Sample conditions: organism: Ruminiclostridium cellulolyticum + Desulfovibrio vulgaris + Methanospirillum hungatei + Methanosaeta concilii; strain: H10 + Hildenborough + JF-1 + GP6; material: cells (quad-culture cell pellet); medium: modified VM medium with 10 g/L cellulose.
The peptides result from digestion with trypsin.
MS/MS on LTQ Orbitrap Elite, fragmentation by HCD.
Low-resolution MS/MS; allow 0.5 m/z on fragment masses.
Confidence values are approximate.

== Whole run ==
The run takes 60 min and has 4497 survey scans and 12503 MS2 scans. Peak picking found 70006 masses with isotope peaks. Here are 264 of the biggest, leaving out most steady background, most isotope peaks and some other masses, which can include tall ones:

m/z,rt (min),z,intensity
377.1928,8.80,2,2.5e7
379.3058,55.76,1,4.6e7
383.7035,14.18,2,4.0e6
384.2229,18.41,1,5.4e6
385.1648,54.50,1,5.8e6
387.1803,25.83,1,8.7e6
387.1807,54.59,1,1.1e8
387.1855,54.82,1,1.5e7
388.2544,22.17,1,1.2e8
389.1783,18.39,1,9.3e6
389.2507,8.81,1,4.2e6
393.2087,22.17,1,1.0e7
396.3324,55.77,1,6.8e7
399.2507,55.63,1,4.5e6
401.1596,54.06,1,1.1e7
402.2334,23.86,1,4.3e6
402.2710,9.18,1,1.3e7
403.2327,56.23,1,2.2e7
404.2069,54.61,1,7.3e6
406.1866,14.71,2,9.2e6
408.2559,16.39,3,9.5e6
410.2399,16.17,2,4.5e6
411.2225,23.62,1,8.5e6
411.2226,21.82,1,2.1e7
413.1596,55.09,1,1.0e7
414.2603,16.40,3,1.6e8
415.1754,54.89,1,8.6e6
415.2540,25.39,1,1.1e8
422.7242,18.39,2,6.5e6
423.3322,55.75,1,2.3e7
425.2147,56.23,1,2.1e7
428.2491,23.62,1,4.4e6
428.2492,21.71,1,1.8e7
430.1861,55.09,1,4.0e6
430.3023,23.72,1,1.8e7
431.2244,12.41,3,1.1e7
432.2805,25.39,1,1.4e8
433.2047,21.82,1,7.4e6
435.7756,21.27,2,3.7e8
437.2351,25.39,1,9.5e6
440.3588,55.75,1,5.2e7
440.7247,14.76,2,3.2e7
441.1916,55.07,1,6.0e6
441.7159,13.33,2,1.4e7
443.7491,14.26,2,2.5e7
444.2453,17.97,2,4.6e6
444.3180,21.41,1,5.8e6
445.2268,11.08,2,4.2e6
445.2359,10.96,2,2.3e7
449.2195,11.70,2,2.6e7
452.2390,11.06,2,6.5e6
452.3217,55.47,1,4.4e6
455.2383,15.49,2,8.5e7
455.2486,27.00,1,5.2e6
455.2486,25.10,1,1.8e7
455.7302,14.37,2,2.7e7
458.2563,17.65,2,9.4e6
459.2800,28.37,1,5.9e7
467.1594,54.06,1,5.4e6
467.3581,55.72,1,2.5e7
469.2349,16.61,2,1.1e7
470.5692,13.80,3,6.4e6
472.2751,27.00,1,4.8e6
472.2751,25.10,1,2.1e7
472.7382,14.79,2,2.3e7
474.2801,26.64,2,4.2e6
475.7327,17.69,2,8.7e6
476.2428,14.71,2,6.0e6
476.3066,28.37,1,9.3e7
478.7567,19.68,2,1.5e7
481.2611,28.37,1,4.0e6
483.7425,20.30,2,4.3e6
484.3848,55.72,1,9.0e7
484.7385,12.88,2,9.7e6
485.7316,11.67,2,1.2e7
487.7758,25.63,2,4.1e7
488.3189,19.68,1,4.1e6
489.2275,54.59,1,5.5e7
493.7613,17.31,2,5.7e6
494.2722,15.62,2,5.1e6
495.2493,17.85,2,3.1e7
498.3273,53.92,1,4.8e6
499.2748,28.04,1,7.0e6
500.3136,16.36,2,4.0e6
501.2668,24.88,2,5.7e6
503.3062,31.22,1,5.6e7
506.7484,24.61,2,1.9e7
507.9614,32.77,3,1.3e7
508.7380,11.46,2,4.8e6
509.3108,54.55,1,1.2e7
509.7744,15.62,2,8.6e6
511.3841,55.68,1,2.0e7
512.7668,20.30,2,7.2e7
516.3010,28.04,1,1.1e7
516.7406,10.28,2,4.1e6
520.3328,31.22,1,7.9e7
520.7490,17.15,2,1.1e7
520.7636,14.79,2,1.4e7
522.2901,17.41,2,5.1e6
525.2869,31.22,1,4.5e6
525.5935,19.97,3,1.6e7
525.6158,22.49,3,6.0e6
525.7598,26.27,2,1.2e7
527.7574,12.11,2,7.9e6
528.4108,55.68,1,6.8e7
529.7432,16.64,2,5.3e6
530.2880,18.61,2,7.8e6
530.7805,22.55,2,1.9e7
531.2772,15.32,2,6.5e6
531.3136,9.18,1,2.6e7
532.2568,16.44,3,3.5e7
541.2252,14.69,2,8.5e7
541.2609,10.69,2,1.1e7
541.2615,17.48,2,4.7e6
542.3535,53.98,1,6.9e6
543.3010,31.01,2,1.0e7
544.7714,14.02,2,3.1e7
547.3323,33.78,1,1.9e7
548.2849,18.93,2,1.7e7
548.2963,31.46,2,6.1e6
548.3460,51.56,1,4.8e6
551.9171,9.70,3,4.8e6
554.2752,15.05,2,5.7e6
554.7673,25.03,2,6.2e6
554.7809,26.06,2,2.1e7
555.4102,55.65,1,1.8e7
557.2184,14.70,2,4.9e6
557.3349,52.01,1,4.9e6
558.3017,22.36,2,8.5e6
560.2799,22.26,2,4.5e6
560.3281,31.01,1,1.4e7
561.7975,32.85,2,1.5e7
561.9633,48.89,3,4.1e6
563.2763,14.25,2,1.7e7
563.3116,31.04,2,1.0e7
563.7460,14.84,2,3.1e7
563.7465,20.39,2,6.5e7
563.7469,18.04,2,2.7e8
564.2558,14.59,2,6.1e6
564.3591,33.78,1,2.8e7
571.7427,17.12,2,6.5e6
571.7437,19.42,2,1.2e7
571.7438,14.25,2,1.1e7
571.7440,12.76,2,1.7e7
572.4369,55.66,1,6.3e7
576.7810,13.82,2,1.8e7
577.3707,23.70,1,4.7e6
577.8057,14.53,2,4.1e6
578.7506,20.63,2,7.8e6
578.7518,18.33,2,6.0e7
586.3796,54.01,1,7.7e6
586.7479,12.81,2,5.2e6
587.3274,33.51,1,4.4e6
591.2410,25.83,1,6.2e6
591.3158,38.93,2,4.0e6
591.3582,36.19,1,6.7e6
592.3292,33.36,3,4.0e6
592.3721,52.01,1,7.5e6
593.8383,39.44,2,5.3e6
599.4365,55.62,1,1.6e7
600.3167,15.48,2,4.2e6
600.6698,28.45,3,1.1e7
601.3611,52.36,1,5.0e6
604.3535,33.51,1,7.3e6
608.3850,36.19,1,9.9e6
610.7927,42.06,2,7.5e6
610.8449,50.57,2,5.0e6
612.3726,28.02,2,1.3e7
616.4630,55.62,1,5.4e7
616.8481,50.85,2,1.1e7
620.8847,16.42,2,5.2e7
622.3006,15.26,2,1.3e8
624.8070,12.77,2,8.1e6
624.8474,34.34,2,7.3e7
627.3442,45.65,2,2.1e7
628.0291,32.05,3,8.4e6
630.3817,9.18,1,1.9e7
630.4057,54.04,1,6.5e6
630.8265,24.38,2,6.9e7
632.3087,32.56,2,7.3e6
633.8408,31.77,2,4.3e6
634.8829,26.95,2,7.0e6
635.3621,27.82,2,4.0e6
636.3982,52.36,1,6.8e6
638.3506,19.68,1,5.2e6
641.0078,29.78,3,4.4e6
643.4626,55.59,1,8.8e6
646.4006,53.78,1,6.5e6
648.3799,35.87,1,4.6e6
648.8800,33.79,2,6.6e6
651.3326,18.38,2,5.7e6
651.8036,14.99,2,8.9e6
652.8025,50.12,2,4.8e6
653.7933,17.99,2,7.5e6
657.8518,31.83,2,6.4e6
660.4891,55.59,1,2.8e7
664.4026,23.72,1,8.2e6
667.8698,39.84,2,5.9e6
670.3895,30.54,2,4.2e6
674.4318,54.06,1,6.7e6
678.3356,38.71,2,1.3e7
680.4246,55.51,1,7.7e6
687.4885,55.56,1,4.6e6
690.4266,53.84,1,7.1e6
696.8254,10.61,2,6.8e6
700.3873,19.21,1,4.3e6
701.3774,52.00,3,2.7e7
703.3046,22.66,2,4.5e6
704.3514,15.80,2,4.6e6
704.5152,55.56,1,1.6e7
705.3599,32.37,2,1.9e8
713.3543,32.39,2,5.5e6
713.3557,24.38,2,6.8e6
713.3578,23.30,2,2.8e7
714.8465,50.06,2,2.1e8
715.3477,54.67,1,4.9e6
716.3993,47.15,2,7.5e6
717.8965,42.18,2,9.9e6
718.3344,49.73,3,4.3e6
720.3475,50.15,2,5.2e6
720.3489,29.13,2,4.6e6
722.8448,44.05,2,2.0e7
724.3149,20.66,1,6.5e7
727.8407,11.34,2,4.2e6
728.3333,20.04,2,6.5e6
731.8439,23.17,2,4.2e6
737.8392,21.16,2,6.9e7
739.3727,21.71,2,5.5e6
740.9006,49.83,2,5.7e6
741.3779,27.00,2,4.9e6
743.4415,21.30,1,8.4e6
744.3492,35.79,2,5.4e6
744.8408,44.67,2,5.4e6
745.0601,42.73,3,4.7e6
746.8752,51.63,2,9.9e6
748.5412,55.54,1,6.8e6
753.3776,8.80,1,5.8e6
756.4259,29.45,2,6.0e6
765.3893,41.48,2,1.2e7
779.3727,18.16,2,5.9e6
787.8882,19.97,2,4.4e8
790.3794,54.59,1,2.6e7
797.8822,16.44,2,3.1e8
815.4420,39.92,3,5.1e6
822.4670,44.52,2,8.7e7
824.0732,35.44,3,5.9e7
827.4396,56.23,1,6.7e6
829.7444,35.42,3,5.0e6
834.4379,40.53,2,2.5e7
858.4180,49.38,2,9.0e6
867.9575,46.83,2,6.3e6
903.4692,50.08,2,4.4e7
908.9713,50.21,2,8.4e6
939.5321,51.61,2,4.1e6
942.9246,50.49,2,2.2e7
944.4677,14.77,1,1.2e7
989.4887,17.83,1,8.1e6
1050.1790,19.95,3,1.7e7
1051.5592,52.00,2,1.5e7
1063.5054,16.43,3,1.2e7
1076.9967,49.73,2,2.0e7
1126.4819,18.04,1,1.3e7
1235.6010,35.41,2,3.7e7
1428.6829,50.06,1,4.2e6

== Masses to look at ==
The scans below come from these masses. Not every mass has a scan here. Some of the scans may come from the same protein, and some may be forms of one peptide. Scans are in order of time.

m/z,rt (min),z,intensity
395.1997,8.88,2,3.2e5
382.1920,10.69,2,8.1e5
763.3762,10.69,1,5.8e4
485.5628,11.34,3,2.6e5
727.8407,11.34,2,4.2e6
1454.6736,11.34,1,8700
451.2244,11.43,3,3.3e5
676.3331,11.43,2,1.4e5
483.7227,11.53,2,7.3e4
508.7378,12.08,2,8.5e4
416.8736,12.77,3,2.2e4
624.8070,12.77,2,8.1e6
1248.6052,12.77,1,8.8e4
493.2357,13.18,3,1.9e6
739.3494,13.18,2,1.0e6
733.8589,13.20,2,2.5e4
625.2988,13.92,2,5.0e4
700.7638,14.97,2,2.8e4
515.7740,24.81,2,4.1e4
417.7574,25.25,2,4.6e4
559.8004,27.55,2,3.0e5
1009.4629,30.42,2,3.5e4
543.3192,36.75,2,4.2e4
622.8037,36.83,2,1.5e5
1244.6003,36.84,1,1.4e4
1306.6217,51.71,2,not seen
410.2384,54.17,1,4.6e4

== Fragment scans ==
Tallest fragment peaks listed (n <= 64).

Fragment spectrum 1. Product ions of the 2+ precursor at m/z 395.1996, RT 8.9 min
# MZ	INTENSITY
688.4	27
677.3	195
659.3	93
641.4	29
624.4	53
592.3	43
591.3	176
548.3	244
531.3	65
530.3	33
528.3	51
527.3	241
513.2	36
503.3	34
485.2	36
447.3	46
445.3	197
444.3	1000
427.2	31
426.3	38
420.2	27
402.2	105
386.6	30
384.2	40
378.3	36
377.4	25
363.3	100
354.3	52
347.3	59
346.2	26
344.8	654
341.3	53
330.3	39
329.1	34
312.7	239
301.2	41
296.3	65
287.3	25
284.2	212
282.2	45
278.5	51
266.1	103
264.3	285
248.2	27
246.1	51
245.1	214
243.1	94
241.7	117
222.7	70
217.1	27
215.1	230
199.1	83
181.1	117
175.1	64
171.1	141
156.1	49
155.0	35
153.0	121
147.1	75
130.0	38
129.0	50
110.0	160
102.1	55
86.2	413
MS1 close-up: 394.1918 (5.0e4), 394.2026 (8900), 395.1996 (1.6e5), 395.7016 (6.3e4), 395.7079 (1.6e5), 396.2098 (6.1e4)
ID: TPM[Oxidation]PTAR (very high)
From: Kelch repeat-containing protein (Ccel_1097, B8HZV6)
Labelled peaks:
444.3 → y4
344.8 → y6++
445.3 → y4 M+1
591.3 → y5
171.1 → a2
181.1 → b2-H2O
199.1 → b2
175.1 → y1
347.3 → y3
592.3 → y5 M+1
330.3 → y3-NH3
426.3 → y4-H2O
688.4 → y6
346.2 → b3

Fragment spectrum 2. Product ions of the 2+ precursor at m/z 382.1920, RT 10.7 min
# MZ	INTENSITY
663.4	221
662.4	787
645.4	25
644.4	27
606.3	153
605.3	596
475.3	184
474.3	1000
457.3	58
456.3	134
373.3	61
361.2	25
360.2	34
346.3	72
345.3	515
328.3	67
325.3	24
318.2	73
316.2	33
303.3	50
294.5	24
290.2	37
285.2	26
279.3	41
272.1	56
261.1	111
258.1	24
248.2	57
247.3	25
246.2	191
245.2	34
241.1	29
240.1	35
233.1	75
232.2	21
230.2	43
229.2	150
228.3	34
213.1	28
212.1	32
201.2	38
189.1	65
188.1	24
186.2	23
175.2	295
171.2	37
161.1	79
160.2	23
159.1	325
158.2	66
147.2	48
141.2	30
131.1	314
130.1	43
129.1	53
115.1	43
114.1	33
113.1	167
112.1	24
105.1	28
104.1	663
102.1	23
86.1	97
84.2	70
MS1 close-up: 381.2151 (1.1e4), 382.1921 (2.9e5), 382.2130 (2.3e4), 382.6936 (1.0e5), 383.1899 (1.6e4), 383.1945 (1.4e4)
ID: TGMEVAR (very high)
From: Kelch repeat-containing protein (Ccel_1097, B8HZV6)
Labelled peaks:
474.3 → y4
662.4 → y6
104.1 → immonium M
605.3 → y5
345.3 → y3
159.1 → b2
131.1 → a2
175.2 → y1
663.4 → y6 M+1
246.2 → y2
475.3 → y4 M+1
606.3 → y5 M+1
229.2 → y2-NH3
456.3 → y4-H2O
272.1 → b3-H2O
290.2 → b3
141.2 → b2-H2O
644.4 → y6-H2O

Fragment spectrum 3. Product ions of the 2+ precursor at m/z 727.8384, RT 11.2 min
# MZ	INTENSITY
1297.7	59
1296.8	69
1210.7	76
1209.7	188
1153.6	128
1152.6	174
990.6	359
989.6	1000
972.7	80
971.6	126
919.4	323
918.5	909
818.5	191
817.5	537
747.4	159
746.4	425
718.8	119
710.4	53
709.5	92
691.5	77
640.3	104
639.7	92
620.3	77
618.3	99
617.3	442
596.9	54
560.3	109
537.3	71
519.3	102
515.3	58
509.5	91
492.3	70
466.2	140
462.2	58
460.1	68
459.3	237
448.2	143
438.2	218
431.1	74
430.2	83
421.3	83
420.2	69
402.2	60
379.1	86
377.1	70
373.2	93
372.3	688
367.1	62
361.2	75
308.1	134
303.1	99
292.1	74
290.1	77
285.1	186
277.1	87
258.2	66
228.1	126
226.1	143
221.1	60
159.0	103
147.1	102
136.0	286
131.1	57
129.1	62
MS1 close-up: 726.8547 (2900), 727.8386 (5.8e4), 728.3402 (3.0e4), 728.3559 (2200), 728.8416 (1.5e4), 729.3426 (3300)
ID: ASSGYATAEGTSPQK (very high)
From: Glucanase (cel9P, Q0PRM9)
Labelled peaks:
989.6 → y10
918.5 → y9
372.3 → y3
817.5 → y8
617.3 → y6
746.4 → y7
990.6 → y10 M+1
919.4 → y9 M+1
136.0 → immonium Y
459.3 → y4
438.2 → a5
818.5 → y8 M+1
1209.7 → y12
285.1 → b4-H2O
1152.6 → y11
747.4 → y7 M+1
448.2 → b5-H2O
466.2 → b5
1153.6 → y11 M+1
228.1 → b3-H2O
718.8 → prec-H2O++
560.3 → y5
159.0 → b2
147.1 → y1
519.3 → b6-H2O
618.3 → y6 M+1
303.1 → b4
373.2 → y3 M+1
709.5 → b8
620.3 → b7-H2O
691.5 → b8-H2O
1210.7 → y12 M+1
537.3 → b6
1296.8 → y13
460.1 → y4 M+1
258.2 → y2-NH3
129.1 → y1-H2O
1297.7 → y13 M+1
131.1 → a2
710.4 → b8 M+1

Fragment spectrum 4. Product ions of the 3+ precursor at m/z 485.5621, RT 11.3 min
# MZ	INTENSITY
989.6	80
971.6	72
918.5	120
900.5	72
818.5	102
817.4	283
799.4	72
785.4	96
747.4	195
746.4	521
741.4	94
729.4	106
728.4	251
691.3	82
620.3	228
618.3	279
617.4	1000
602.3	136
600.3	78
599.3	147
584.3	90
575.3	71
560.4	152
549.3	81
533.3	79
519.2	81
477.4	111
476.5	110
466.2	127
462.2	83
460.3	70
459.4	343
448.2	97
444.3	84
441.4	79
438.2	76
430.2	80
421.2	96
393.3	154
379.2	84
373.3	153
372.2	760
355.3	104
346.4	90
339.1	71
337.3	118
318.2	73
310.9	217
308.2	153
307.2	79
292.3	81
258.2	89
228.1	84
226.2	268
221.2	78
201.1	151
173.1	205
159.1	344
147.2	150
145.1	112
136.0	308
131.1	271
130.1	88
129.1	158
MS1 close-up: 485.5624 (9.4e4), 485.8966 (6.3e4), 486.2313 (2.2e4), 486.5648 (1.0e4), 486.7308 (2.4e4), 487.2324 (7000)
The same neutral mass as scan 3, at another charge and at about the same time. Recurring here: that scan's y3, y4, y5, y6, y7, y8, y9 and y10.
ID: ASSGYATAEGTSPQK (very high)
From: Glucanase (cel9P, Q0PRM9)
Labelled peaks:
617.4 → y6
372.2 → y3
746.4 → y7
159.1 → b2
459.4 → y4
136.0 → immonium Y
817.4 → y8
618.3 → y6 M+1
131.1 → a2
728.4 → y7-H2O
620.3 → b7-H2O
310.9 → b7-H2O++
747.4 → y7 M+1
129.1 → y1-H2O
373.3 → y3 M+1
560.4 → y5
147.2 → y1
599.3 → y6-H2O
466.2 → b5
918.5 → y9
729.4 → y7-H2O M+1
355.3 → b8++
818.5 → y8 M+1
448.2 → b5-H2O or b10++
346.4 → b8-H2O++
258.2 → y2-NH3
228.1 → b3-H2O
691.3 → b8-H2O
519.2 → b6-H2O
989.6 → y10
533.3 → b12-H2O++
441.4 → y4-H2O
438.2 → a5
900.5 → y9-H2O
799.4 → y8-H2O
971.6 → y10-H2O
460.3 → y4 M+1

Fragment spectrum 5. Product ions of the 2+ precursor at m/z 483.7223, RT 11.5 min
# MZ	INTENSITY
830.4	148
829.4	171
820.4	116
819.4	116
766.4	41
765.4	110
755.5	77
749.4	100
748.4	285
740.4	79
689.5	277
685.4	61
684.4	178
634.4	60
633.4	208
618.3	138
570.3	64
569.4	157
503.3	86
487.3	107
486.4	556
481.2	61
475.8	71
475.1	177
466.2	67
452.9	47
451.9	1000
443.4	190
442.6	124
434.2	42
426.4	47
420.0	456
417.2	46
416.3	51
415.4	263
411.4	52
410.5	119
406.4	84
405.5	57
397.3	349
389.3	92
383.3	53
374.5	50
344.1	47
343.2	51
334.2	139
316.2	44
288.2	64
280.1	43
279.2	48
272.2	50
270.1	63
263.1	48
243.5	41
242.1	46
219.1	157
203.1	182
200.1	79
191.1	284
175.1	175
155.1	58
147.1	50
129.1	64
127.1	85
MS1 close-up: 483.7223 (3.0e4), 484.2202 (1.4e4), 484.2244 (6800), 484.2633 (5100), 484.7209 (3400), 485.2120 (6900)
ID: M[Oxidation]ADM[Oxidation]PTIR (very high)
From: Kelch repeat-containing protein (Ccel_1097, B8HZV6)
Labelled peaks:
486.4 → y4
748.4 → y6
191.1 → a2
633.4 → y5
175.1 → y1
219.1 → b2
334.2 → b3
410.5 → y7++
819.4 → y7
487.3 → y4 M+1
749.4 → y6 M+1
389.3 → y3
288.2 → y2
481.2 → b4
634.4 → y5 M+1
316.2 → b3-H2O

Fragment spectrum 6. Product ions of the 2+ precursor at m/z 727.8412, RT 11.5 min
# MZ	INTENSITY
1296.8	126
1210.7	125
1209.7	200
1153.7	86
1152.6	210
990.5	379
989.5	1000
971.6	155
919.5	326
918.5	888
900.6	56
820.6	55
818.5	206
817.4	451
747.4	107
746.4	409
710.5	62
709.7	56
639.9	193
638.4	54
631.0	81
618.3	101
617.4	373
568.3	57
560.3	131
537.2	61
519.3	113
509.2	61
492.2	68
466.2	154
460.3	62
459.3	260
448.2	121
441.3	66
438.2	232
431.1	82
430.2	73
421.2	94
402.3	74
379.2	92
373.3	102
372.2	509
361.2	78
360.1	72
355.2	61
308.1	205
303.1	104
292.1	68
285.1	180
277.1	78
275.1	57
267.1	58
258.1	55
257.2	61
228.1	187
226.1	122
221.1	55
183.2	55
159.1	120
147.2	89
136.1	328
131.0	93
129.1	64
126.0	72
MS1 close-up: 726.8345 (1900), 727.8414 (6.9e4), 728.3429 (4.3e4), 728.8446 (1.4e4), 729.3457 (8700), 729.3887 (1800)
The same neutral mass as scan 4, at another charge and at about the same time. Shared peaks include scan 4's y3, y4, y5, y6, y7, y8, y9 and y10.
ID: ASSGYATAEGTSPQK (very high)
From: Glucanase (cel9P, Q0PRM9)
Labelled peaks:
989.5 → y10
918.5 → y9
372.2 → y3
817.4 → y8
746.4 → y7
990.5 → y10 M+1
617.4 → y6
136.1 → immonium Y
919.5 → y9 M+1
459.3 → y4
438.2 → a5
1152.6 → y11
818.5 → y8 M+1
1209.7 → y12
639.9 → y13-H2O++
228.1 → b3-H2O
285.1 → b4-H2O
971.6 → y10-H2O
466.2 → b5
560.3 → y5
1296.8 → y13
1210.7 → y12 M+1
448.2 → b5-H2O
159.1 → b2
519.3 → b6-H2O
747.4 → y7 M+1
303.1 → b4
373.3 → y3 M+1
618.3 → y6 M+1
131.0 → a2
147.2 → y1
1153.7 → y11 M+1
441.3 → y4-H2O
129.1 → y1-H2O
460.3 → y4 M+1
509.2 → a6
257.2 → y2-H2O
537.2 → b6
355.2 → y3-NH3
900.6 → y9-H2O
638.4 → b7

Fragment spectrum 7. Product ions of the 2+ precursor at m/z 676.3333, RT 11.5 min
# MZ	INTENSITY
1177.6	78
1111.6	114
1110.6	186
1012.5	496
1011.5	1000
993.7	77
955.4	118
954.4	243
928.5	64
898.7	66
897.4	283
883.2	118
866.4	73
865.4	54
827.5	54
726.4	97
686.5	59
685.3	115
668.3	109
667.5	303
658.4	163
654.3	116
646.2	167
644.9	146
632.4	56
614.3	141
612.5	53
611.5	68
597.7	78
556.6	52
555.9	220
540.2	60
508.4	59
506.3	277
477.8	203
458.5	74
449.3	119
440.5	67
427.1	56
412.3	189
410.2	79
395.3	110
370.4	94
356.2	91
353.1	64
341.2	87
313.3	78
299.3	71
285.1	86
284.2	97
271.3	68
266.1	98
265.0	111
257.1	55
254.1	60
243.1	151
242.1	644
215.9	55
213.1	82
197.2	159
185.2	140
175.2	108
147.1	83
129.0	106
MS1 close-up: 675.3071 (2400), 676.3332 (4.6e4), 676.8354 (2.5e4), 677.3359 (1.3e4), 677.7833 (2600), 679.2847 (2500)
ID: GALVGGPDASDQHK (very high)
From: Glucanase (cel9P, Q0PRM9)
Labelled peaks:
1011.5 → y10
242.1 → b3
1012.5 → y10 M+1
667.5 → prec-H2O++
897.4 → y8
506.3 → y10++
954.4 → y9
555.9 → y11++
477.8 → y9++
412.3 → y3
1110.6 → y11
614.3 → y5
449.3 → y8++
955.4 → y9 M+1
685.3 → y6
1111.6 → y11 M+1
395.3 → y3-NH3
129.0 → b2
284.2 → y2
370.4 → a5
341.2 → b4
147.1 → y1
313.3 → a4
1177.6 → a13
993.7 → y10-H2O
686.5 → y6 M+1

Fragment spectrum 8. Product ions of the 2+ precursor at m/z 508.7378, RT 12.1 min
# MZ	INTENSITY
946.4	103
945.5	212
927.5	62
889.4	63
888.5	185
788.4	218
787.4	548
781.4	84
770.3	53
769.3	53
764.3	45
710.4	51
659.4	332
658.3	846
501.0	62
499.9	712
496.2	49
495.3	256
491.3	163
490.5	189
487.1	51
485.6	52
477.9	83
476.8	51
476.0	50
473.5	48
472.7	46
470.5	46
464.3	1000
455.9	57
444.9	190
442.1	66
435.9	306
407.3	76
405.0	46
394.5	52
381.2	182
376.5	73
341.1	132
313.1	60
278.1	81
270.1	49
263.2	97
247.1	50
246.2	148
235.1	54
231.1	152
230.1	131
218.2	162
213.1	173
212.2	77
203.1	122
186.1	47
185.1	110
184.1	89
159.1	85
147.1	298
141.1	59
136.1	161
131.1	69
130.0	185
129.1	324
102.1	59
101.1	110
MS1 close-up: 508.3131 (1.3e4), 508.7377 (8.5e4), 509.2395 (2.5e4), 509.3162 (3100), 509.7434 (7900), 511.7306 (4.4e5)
ID: AGTEYNYAK (very high)
From: Glucanase (cel9P, Q0PRM9)
Labelled peaks:
464.3 → y8-H2O++
658.3 → y5
499.9 → prec-H2O++
787.4 → y6
659.4 → y5 M+1
129.1 → b2
147.1 → y1
495.3 → y4
788.4 → y6 M+1
945.5 → y8
444.9 → y7++
888.5 → y7
381.2 → y3
213.1 → b3-NH3
218.2 → y2
136.1 → immonium Y
341.1 → b4-H2O
230.1 → b3
101.1 → a2
946.4 → y8 M+1
212.2 → b3-H2O
889.4 → y7 M+1
927.5 → y8-H2O
769.3 → y6-H2O
496.2 → y4 M+1
473.5 → y8++

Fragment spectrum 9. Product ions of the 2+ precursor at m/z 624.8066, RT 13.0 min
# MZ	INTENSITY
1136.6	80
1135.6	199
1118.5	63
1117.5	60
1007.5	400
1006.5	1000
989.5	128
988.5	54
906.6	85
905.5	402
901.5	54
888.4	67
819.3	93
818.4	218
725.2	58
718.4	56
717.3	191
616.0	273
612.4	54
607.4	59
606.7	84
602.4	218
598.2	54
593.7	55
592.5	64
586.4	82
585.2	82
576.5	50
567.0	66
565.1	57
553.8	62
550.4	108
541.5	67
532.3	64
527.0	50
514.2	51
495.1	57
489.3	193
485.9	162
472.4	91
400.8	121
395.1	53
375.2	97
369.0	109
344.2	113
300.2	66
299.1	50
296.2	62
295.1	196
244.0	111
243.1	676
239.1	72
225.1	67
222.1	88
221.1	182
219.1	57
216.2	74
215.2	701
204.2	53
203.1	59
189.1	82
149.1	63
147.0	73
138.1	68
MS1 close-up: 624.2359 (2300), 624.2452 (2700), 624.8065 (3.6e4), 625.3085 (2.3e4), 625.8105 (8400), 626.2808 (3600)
ID: IETSTDLNGNGK (very high)
From: Kelch repeat-containing protein (Ccel_1097, B8HZV6)
Labelled peaks:
1006.5 → y10
215.2 → a2
243.1 → b2
905.5 → y9
1007.5 → y10 M+1
616.0 → prec-H2O++
602.4 → y6
818.4 → y8
1135.6 → y11
489.3 → y5
717.3 → y7
989.5 → y10-NH3
400.8 → y8-H2O++
344.2 → b3
375.2 → y4
819.3 → y8 M+1
906.6 → y9 M+1
1136.6 → y11 M+1
147.0 → y1
225.1 → b2-H2O
888.4 → y9-NH3
300.2 → y3-H2O
532.3 → b5
1118.5 → y11-NH3
1117.5 → y11-H2O
718.4 → y7 M+1
988.5 → y10-H2O
204.2 → y2
514.2 → b5-H2O

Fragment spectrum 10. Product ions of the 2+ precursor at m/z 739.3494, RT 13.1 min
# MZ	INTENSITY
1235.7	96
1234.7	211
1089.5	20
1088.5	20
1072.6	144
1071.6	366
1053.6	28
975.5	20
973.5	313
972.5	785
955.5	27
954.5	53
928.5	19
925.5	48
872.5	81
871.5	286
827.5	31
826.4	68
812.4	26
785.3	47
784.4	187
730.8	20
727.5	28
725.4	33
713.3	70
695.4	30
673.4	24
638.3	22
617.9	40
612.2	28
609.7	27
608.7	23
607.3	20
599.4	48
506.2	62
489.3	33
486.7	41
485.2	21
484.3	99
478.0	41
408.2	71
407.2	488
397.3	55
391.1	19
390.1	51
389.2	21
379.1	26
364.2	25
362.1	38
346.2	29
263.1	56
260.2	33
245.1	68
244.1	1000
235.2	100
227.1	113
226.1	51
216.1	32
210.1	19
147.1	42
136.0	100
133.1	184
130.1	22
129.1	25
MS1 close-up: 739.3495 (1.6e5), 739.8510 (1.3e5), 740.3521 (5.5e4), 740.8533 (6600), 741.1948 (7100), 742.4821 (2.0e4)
ID: DQYVTSGQDSHIK (very high)
From: Glucanase (cel9P, Q0PRM9)
Labelled peaks:
244.1 → b2
972.5 → y9
407.2 → b3
1071.6 → y10
973.5 → y9 M+1
871.5 → y8
1234.7 → y11
784.4 → y7
1072.6 → y10 M+1
227.1 → b2-NH3
136.0 → immonium Y
484.3 → y4
1235.7 → y11 M+1
872.5 → y8 M+1
408.2 → b3 M+1
506.2 → b4
397.3 → y3
954.5 → y9-H2O
226.1 → b2-H2O
390.1 → b3-NH3
599.4 → y5
785.3 → y7 M+1
147.1 → y1
617.9 → y11++
260.2 → y2
489.3 → b4-NH3
216.1 → a2
727.5 → y6
379.1 → a3
129.1 → y1-H2O
364.2 → y6++
389.2 → b3-H2O
485.2 → y4 M+1
607.3 → b5
391.1 → b3-NH3 M+1

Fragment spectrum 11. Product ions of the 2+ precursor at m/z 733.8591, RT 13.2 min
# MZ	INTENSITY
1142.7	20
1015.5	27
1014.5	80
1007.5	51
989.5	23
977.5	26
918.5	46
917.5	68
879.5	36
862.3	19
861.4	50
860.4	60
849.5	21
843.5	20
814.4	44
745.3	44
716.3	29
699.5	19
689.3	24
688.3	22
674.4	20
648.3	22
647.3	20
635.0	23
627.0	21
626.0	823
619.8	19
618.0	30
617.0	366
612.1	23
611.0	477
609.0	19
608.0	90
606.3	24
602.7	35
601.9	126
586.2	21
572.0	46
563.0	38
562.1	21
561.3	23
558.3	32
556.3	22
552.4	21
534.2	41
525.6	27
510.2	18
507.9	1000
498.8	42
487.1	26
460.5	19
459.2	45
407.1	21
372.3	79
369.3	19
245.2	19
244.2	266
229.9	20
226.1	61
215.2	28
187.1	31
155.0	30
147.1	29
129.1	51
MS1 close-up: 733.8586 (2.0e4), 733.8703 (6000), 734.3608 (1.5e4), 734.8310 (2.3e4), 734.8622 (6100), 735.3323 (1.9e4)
ID: none found

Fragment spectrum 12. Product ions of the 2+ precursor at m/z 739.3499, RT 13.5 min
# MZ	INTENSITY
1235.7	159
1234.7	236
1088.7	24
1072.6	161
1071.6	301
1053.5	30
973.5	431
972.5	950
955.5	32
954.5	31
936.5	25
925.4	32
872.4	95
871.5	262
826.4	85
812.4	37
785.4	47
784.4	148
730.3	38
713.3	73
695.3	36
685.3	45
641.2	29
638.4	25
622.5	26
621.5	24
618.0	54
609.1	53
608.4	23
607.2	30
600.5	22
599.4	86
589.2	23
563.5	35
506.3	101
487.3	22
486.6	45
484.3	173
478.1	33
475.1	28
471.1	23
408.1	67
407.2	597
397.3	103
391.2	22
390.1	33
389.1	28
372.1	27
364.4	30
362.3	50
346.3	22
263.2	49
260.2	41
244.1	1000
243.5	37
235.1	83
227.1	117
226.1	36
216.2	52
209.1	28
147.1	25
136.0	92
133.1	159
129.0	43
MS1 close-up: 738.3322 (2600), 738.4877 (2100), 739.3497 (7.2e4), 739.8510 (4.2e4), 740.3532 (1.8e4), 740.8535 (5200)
The same precursor as scan 10 and at about the same time. Shared peaks include scan 10's y5, y6++, y7, y8, y9, y10, y11 and y11++.
ID: DQYVTSGQDSHIK (very high)
From: Glucanase (cel9P, Q0PRM9)
Labelled peaks:
244.1 → b2
972.5 → y9
407.2 → b3
973.5 → y9 M+1
1071.6 → y10
871.5 → y8
1234.7 → y11
484.3 → y4
1072.6 → y10 M+1
1235.7 → y11 M+1
784.4 → y7
227.1 → b2-NH3
397.3 → y3
506.3 → b4
872.4 → y8 M+1
136.0 → immonium Y
599.4 → y5
408.1 → b3 M+1
618.0 → y11++
216.2 → a2
785.4 → y7 M+1
129.0 → y1-H2O
260.2 → y2
226.1 → b2-H2O
390.1 → b3-NH3
955.5 → y9-NH3
954.5 → y9-H2O
607.2 → b5
364.4 → y6++
389.1 → b3-H2O
147.1 → y1
600.5 → y5 M+1

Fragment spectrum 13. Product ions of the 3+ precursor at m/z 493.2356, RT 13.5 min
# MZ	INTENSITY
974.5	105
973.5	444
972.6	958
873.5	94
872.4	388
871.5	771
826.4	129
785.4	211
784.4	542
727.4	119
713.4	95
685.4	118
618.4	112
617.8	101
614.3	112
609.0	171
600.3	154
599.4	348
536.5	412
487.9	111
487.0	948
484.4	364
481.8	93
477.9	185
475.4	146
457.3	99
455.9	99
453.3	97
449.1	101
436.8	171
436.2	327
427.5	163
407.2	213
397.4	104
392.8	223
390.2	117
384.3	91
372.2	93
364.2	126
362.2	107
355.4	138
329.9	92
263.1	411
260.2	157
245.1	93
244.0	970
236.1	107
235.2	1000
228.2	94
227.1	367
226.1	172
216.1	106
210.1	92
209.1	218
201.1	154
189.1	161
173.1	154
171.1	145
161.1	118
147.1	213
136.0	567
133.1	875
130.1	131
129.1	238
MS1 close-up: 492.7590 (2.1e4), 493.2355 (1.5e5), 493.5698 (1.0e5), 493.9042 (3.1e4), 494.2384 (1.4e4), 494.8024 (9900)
Same neutral mass as scan 12, in a different charge state and at about the same time. Recurring here: that scan's y3, y4, y5, y6++, y7, y8, y9 and y11++.
ID: DQYVTSGQDSHIK (very high)
From: Glucanase (cel9P, Q0PRM9)
Labelled peaks:
244.0 → b2
972.6 → y9
487.0 → y9++
871.5 → y8
136.0 → immonium Y
784.4 → y7
973.5 → y9 M+1
536.5 → y10++
872.4 → y8 M+1
227.1 → b2-NH3
484.4 → y4
599.4 → y5
436.2 → y8++
392.8 → y7++
407.2 → b3
147.1 → y1
785.4 → y7 M+1
226.1 → b2-H2O
260.2 → y2
600.3 → y5 M+1
364.2 → y6++
727.4 → y6
390.2 → b3-NH3
216.1 → a2
397.4 → y3
617.8 → y11++

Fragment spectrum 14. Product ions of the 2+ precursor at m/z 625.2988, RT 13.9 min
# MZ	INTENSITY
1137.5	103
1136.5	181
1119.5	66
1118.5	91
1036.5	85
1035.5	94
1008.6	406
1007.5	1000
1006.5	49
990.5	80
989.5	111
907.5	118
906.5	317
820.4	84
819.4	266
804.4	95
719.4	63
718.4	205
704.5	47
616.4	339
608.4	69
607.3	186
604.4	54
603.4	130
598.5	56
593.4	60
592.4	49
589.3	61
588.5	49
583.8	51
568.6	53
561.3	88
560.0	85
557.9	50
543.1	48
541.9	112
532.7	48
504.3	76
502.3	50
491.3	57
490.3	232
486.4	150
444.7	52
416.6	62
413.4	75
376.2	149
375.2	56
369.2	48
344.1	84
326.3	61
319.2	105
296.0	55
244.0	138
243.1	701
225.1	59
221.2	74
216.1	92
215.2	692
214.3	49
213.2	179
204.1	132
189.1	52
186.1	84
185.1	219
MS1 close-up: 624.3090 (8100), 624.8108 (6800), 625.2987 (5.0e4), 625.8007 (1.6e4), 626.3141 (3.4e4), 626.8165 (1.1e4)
Relative to scan 9, this peptide measures about 0.98 Da heavier. Recurring here: scan 9's b2, b3 and y2.
ID: IETSTDLNGN[Deamidated]GK (high) or IETSTDLN[Deamidated]GNGK (very low)
Same sequence; the site is what is uncertain.
From: Kelch repeat-containing protein (Ccel_1097, B8HZV6)
Labelled peaks, taking the likeliest candidate:
1007.5 → y10
243.1 → b2
215.2 → a2
1008.6 → y10 M+1
616.4 → prec-H2O++
906.5 → y9
819.4 → y8
490.3 → y5
718.4 → y7
1136.5 → y11
376.2 → y4
204.1 → y2
603.4 → y6
907.5 → y9 M+1
989.5 → y10-H2O
319.2 → y3
1137.5 → y11 M+1
1118.5 → y11-H2O
560.0 → y11-H2O++
344.1 → b3
820.4 → y8 M+1
719.4 → y7 M+1
326.3 → b3-H2O
225.1 → b2-H2O
491.3 → y5 M+1
604.4 → y6 M+1

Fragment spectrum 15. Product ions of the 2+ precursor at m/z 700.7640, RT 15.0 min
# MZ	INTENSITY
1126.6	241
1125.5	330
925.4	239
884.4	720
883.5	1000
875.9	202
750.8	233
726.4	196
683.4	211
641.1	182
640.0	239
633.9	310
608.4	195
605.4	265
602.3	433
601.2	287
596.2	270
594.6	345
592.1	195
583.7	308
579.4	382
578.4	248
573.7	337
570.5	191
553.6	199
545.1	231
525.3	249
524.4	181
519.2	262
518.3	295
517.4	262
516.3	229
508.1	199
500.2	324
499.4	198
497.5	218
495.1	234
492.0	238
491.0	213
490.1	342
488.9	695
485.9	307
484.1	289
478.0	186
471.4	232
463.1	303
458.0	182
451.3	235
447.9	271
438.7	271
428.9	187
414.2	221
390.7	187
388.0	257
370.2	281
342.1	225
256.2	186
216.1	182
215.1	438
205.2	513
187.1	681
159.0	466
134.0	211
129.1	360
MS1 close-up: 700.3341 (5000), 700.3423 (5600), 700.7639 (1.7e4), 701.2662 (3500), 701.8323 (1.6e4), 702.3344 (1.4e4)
ID: no confident match

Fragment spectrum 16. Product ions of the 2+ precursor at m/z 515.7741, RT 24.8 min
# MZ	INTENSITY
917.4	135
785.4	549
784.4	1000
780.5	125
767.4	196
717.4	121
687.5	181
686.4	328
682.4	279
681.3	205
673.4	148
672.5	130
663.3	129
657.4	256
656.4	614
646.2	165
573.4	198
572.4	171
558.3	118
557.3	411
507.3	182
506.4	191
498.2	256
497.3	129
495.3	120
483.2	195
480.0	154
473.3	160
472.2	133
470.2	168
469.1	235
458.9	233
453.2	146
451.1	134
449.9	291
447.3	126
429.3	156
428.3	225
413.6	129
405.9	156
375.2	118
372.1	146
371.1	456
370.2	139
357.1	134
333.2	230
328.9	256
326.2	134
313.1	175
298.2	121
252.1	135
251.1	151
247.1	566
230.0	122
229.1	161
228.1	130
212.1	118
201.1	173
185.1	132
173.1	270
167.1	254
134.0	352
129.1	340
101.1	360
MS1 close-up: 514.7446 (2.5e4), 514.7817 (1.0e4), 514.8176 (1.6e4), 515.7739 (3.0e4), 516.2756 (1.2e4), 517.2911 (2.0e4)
ID: KALDEVQLD (very high)
From: Kelch repeat-containing protein (Ccel_1097, B8HZV6)
Labelled peaks:
784.4 → b7
656.4 → b6
247.1 → y2
785.4 → b7 M+1
557.3 → b5
101.1 → a1
134.0 → y1
657.4 → b6 M+1
428.3 → b4
767.4 → b7-NH3
313.1 → b3
229.1 → y2-H2O
375.2 → y3
558.3 → b5 M+1

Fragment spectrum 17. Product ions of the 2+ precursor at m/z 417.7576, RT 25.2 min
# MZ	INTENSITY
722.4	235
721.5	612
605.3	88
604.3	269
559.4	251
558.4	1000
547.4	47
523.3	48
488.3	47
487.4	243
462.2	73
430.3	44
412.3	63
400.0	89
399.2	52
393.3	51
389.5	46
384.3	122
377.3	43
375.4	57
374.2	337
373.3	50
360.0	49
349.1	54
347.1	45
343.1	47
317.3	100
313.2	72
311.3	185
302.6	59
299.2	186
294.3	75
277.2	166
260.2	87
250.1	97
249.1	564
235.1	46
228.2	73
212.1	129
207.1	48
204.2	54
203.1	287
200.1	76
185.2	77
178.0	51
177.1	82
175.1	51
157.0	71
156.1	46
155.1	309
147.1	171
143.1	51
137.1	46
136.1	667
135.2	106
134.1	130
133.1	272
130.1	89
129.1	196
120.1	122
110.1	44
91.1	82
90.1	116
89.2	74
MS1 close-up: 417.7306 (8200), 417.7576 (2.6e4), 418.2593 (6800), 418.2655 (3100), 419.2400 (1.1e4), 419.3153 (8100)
ID: IYAIGGIK (very high)
From: Kelch repeat-containing protein (Ccel_1097, B8HZV6)
Labelled peaks:
558.4 → y6
136.1 → immonium Y
721.5 → y7
249.1 → a2
374.2 → y4
559.4 → y6 M+1
487.4 → y5
722.4 → y7 M+1
129.1 → y1-H2O
299.2 → y3-H2O
147.1 → y1
277.2 → b2
317.3 → y3
260.2 → y2
375.4 → y4 M+1
547.4 → a6
488.3 → y5 M+1

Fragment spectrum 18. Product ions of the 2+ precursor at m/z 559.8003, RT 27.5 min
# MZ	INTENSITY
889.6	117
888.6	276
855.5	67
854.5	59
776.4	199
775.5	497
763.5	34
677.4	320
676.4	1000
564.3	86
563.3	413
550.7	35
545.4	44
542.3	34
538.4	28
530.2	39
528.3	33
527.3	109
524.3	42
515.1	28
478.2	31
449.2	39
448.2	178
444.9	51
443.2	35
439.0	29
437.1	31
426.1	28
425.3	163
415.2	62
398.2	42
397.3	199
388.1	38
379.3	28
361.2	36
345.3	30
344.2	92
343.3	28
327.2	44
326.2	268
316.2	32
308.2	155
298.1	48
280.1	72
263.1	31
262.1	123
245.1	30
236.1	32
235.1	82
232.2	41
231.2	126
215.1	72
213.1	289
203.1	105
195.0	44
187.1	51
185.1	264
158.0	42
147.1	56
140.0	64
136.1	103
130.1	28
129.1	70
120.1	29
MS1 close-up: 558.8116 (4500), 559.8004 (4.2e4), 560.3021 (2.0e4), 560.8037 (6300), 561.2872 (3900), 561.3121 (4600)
ID: ETLVLDSVDK (very high)
From: RNA-binding protein (Ccel_1186, B8I043)
Labelled peaks:
676.4 → y6
775.5 → y7
563.3 → y5
677.4 → y6 M+1
213.1 → b2-H2O
888.6 → y8
326.2 → b3-H2O
776.4 → y7 M+1
448.2 → y4
425.3 → b4-H2O
231.2 → b2
262.1 → y2
889.6 → y8 M+1
203.1 → a2
344.2 → b3
564.3 → y5 M+1
415.2 → a4
147.1 → y1
545.4 → y5-H2O
449.2 → y4 M+1
361.2 → y3
443.2 → b4
316.2 → a3
245.1 → y2-NH3
426.1 → b4-H2O M+1
343.3 → y3-H2O
538.4 → b5-H2O

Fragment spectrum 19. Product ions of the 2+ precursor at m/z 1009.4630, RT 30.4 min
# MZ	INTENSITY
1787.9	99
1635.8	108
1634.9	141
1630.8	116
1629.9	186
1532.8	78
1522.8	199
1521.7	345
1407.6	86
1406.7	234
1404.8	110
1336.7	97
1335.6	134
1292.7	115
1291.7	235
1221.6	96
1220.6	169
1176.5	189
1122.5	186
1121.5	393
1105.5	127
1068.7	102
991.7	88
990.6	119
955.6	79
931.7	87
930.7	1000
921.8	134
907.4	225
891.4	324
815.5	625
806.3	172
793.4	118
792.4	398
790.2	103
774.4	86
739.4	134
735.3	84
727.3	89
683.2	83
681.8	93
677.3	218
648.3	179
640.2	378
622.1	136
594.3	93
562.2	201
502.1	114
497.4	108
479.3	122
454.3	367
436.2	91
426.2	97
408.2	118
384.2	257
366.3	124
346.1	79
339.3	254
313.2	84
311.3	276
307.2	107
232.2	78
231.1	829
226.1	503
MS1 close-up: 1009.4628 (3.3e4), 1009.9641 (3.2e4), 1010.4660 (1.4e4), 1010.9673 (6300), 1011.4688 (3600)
ID: ASPGAIDADVTLDGSKSSDPD (very high)
From: Kelch repeat-containing protein (Ccel_1097, B8HZV6)
Labelled peaks:
930.7 → y19++
231.1 → y2
792.4 → y8
1121.5 → y11
1521.7 → y15
384.2 → b5
1406.7 → y14
907.4 → y9
1522.8 → y15 M+1
1122.5 → y11 M+1
648.3 → y6
1220.6 → y12
1634.9 → y16
1335.6 → y13
366.3 → b5-H2O
479.3 → b6-H2O
793.4 → y8 M+1
1635.8 → y16 M+1
497.4 → b6
1787.9 → b19
1336.7 → y13 M+1
1221.6 → y12 M+1
594.3 → b7-H2O
1407.6 → y14 M+1
774.4 → y8-H2O
735.3 → y7
313.2 → b4
346.1 → y3

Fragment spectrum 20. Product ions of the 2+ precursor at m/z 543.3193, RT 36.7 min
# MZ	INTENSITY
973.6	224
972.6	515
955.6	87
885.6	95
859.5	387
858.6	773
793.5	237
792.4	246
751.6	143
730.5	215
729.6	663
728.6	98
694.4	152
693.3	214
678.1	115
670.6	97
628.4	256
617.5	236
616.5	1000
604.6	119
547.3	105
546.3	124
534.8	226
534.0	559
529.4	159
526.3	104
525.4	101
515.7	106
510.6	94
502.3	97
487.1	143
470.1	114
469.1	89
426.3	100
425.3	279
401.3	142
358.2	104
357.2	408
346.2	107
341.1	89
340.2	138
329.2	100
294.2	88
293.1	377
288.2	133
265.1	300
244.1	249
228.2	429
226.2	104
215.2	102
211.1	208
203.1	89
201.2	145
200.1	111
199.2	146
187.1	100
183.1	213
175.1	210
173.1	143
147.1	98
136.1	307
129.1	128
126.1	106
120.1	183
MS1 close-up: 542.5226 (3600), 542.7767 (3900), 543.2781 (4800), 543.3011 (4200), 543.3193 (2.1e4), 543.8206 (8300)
ID: INELSQLIR (very high)
From: Heat-inducible transcription repressor HrcA (hrcA, B8I307)
Labelled peaks:
616.5 → y5
858.6 → y7
729.6 → y6
534.0 → prec-H2O++
972.6 → y8
228.2 → b2
357.2 → b3
859.5 → y7 M+1
617.5 → y5 M+1
973.6 → y8 M+1
730.5 → y6 M+1
175.1 → y1
211.1 → b2-NH3
529.4 → y4
487.1 → y8++
401.3 → y3
340.2 → b3-NH3
288.2 → y2
358.2 → b3 M+1
329.2 → a3
955.6 → y8-NH3

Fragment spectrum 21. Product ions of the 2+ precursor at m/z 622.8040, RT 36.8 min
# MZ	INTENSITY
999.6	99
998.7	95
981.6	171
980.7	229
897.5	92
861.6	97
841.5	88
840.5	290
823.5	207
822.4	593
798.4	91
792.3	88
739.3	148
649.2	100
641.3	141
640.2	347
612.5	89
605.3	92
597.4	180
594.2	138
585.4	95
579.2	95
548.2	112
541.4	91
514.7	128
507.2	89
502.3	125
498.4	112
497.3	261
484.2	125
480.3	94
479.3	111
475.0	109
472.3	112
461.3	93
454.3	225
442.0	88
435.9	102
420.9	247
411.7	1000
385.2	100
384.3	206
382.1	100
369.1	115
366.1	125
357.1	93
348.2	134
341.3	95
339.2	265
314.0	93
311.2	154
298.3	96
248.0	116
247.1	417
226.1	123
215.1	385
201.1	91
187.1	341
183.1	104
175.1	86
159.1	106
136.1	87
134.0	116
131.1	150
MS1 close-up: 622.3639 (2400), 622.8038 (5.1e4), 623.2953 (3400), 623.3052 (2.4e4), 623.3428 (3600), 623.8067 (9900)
Relative to scan 19, the neutral mass is about 773.32 Da lighter. Recurring here: that scan's b5 and b6. Shifted by that mass: scan 19's y9 to 134.0 (y1 here), y11 to 348.2 (y3 here), y16 to 861.6 (y8 here).
ID: ASPGAIDADVTLD (very high)
From: Kelch repeat-containing protein (Ccel_1097, B8HZV6)
Labelled peaks:
247.1 → y2
497.3 → b6
384.3 → b5
131.1 → a2
348.2 → y3
366.1 → b5-H2O
134.0 → y1
498.4 → b6 M+1
479.3 → b6-H2O
159.1 → b2
861.6 → y8
897.5 → b10
798.4 → b9
612.5 → b7

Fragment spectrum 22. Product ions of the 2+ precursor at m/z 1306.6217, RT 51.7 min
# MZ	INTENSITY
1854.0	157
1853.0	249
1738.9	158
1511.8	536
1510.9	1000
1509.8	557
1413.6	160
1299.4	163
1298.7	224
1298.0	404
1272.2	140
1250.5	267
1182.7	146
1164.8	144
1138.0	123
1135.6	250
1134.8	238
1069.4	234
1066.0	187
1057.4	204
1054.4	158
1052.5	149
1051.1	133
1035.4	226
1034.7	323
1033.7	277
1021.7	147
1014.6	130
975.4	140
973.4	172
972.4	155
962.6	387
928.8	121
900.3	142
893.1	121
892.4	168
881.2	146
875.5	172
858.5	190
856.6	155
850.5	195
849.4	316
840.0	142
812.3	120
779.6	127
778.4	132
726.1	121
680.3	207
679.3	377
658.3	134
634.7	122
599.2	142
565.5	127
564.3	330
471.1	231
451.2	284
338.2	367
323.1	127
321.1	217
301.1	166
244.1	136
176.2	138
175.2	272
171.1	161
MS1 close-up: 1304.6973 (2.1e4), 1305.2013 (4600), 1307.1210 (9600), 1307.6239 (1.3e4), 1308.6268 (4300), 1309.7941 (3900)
ID: QTSNGSWNNNPYDTALAVDLLYR (very high)
From: Kelch repeat-containing protein (Ccel_1097, B8HZV6)
Labelled peaks:
1509.8 → y13
1298.0 → prec-H2O++
962.6 → y8
679.3 → y5
338.2 → y2
564.3 → y4
849.4 → y7
451.2 → y3
1033.7 → y9
175.2 → y1
1134.8 → y10
471.1 → b5-NH3
321.1 → y2-NH3
680.3 → y5 M+1
850.5 → y7 M+1
858.5 → b8-NH3
875.5 → b8
972.4 → b9-NH3
778.4 → y6
565.5 → y4 M+1

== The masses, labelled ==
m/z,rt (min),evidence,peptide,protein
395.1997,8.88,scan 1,TPM[Oxidation]PTAR,Kelch repeat-containing protein (B8HZV6)
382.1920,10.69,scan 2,TGMEVAR,Kelch repeat-containing protein (B8HZV6)
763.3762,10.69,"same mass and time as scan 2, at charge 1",TGMEVAR,Kelch repeat-containing protein (B8HZV6)
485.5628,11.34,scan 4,ASSGYATAEGTSPQK,cel9P
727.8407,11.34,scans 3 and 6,ASSGYATAEGTSPQK,cel9P
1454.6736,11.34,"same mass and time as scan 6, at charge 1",ASSGYATAEGTSPQK,cel9P
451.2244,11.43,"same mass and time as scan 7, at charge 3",GALVGGPDASDQHK,cel9P
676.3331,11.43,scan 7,GALVGGPDASDQHK,cel9P
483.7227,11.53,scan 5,M[Oxidation]ADM[Oxidation]PTIR,Kelch repeat-containing protein (B8HZV6)
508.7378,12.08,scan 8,AGTEYNYAK,cel9P
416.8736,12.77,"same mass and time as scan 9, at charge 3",IETSTDLNGNGK,Kelch repeat-containing protein (B8HZV6)
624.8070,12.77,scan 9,IETSTDLNGNGK,Kelch repeat-containing protein (B8HZV6)
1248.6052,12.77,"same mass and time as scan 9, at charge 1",IETSTDLNGNGK,Kelch repeat-containing protein (B8HZV6)
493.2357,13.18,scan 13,DQYVTSGQDSHIK,cel9P
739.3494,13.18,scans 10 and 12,DQYVTSGQDSHIK,cel9P
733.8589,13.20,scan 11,unassigned,-
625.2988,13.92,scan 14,IETSTDLNGN[Deamidated]GK (site uncertain),Kelch repeat-containing protein (B8HZV6)
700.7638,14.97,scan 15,unassigned,-
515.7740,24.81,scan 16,KALDEVQLD,Kelch repeat-containing protein (B8HZV6)
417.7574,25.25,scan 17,IYAIGGIK,Kelch repeat-containing protein (B8HZV6)
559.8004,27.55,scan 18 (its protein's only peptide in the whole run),ETLVLDSVDK,RNA-binding protein (B8I043) (rests on one peptide)
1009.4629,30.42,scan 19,ASPGAIDADVTLDGSKSSDPD,Kelch repeat-containing protein (B8HZV6)
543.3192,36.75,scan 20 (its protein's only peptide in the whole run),INELSQLIR,hrcA (rests on one peptide)
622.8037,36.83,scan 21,ASPGAIDADVTLD,Kelch repeat-containing protein (B8HZV6)
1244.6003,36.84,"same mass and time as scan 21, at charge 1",ASPGAIDADVTLD,Kelch repeat-containing protein (B8HZV6)
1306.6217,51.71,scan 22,QTSNGSWNNNPYDTALAVDLLYR,Kelch repeat-containing protein (B8HZV6)
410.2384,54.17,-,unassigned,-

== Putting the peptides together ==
- Scans 1, 2, 5, 9, 14, 16, 17, 19, 21 and 22: 9 peptides of Kelch repeat-containing protein (Ccel_1097, B8HZV6). These scans cover residues 258-280, 550-556, 605-616, 983-1003, 1237-1245, 1297-1304, 1374-1381 and 1424-1430 of its 1557 residues.
- Scans 3, 4, 6, 7, 8, 10, 12 and 13: 4 peptides of Glucanase (cel9P, Q0PRM9). These scans cover residues 35-43, 144-156, 455-469 and 474-487 of its 778 residues.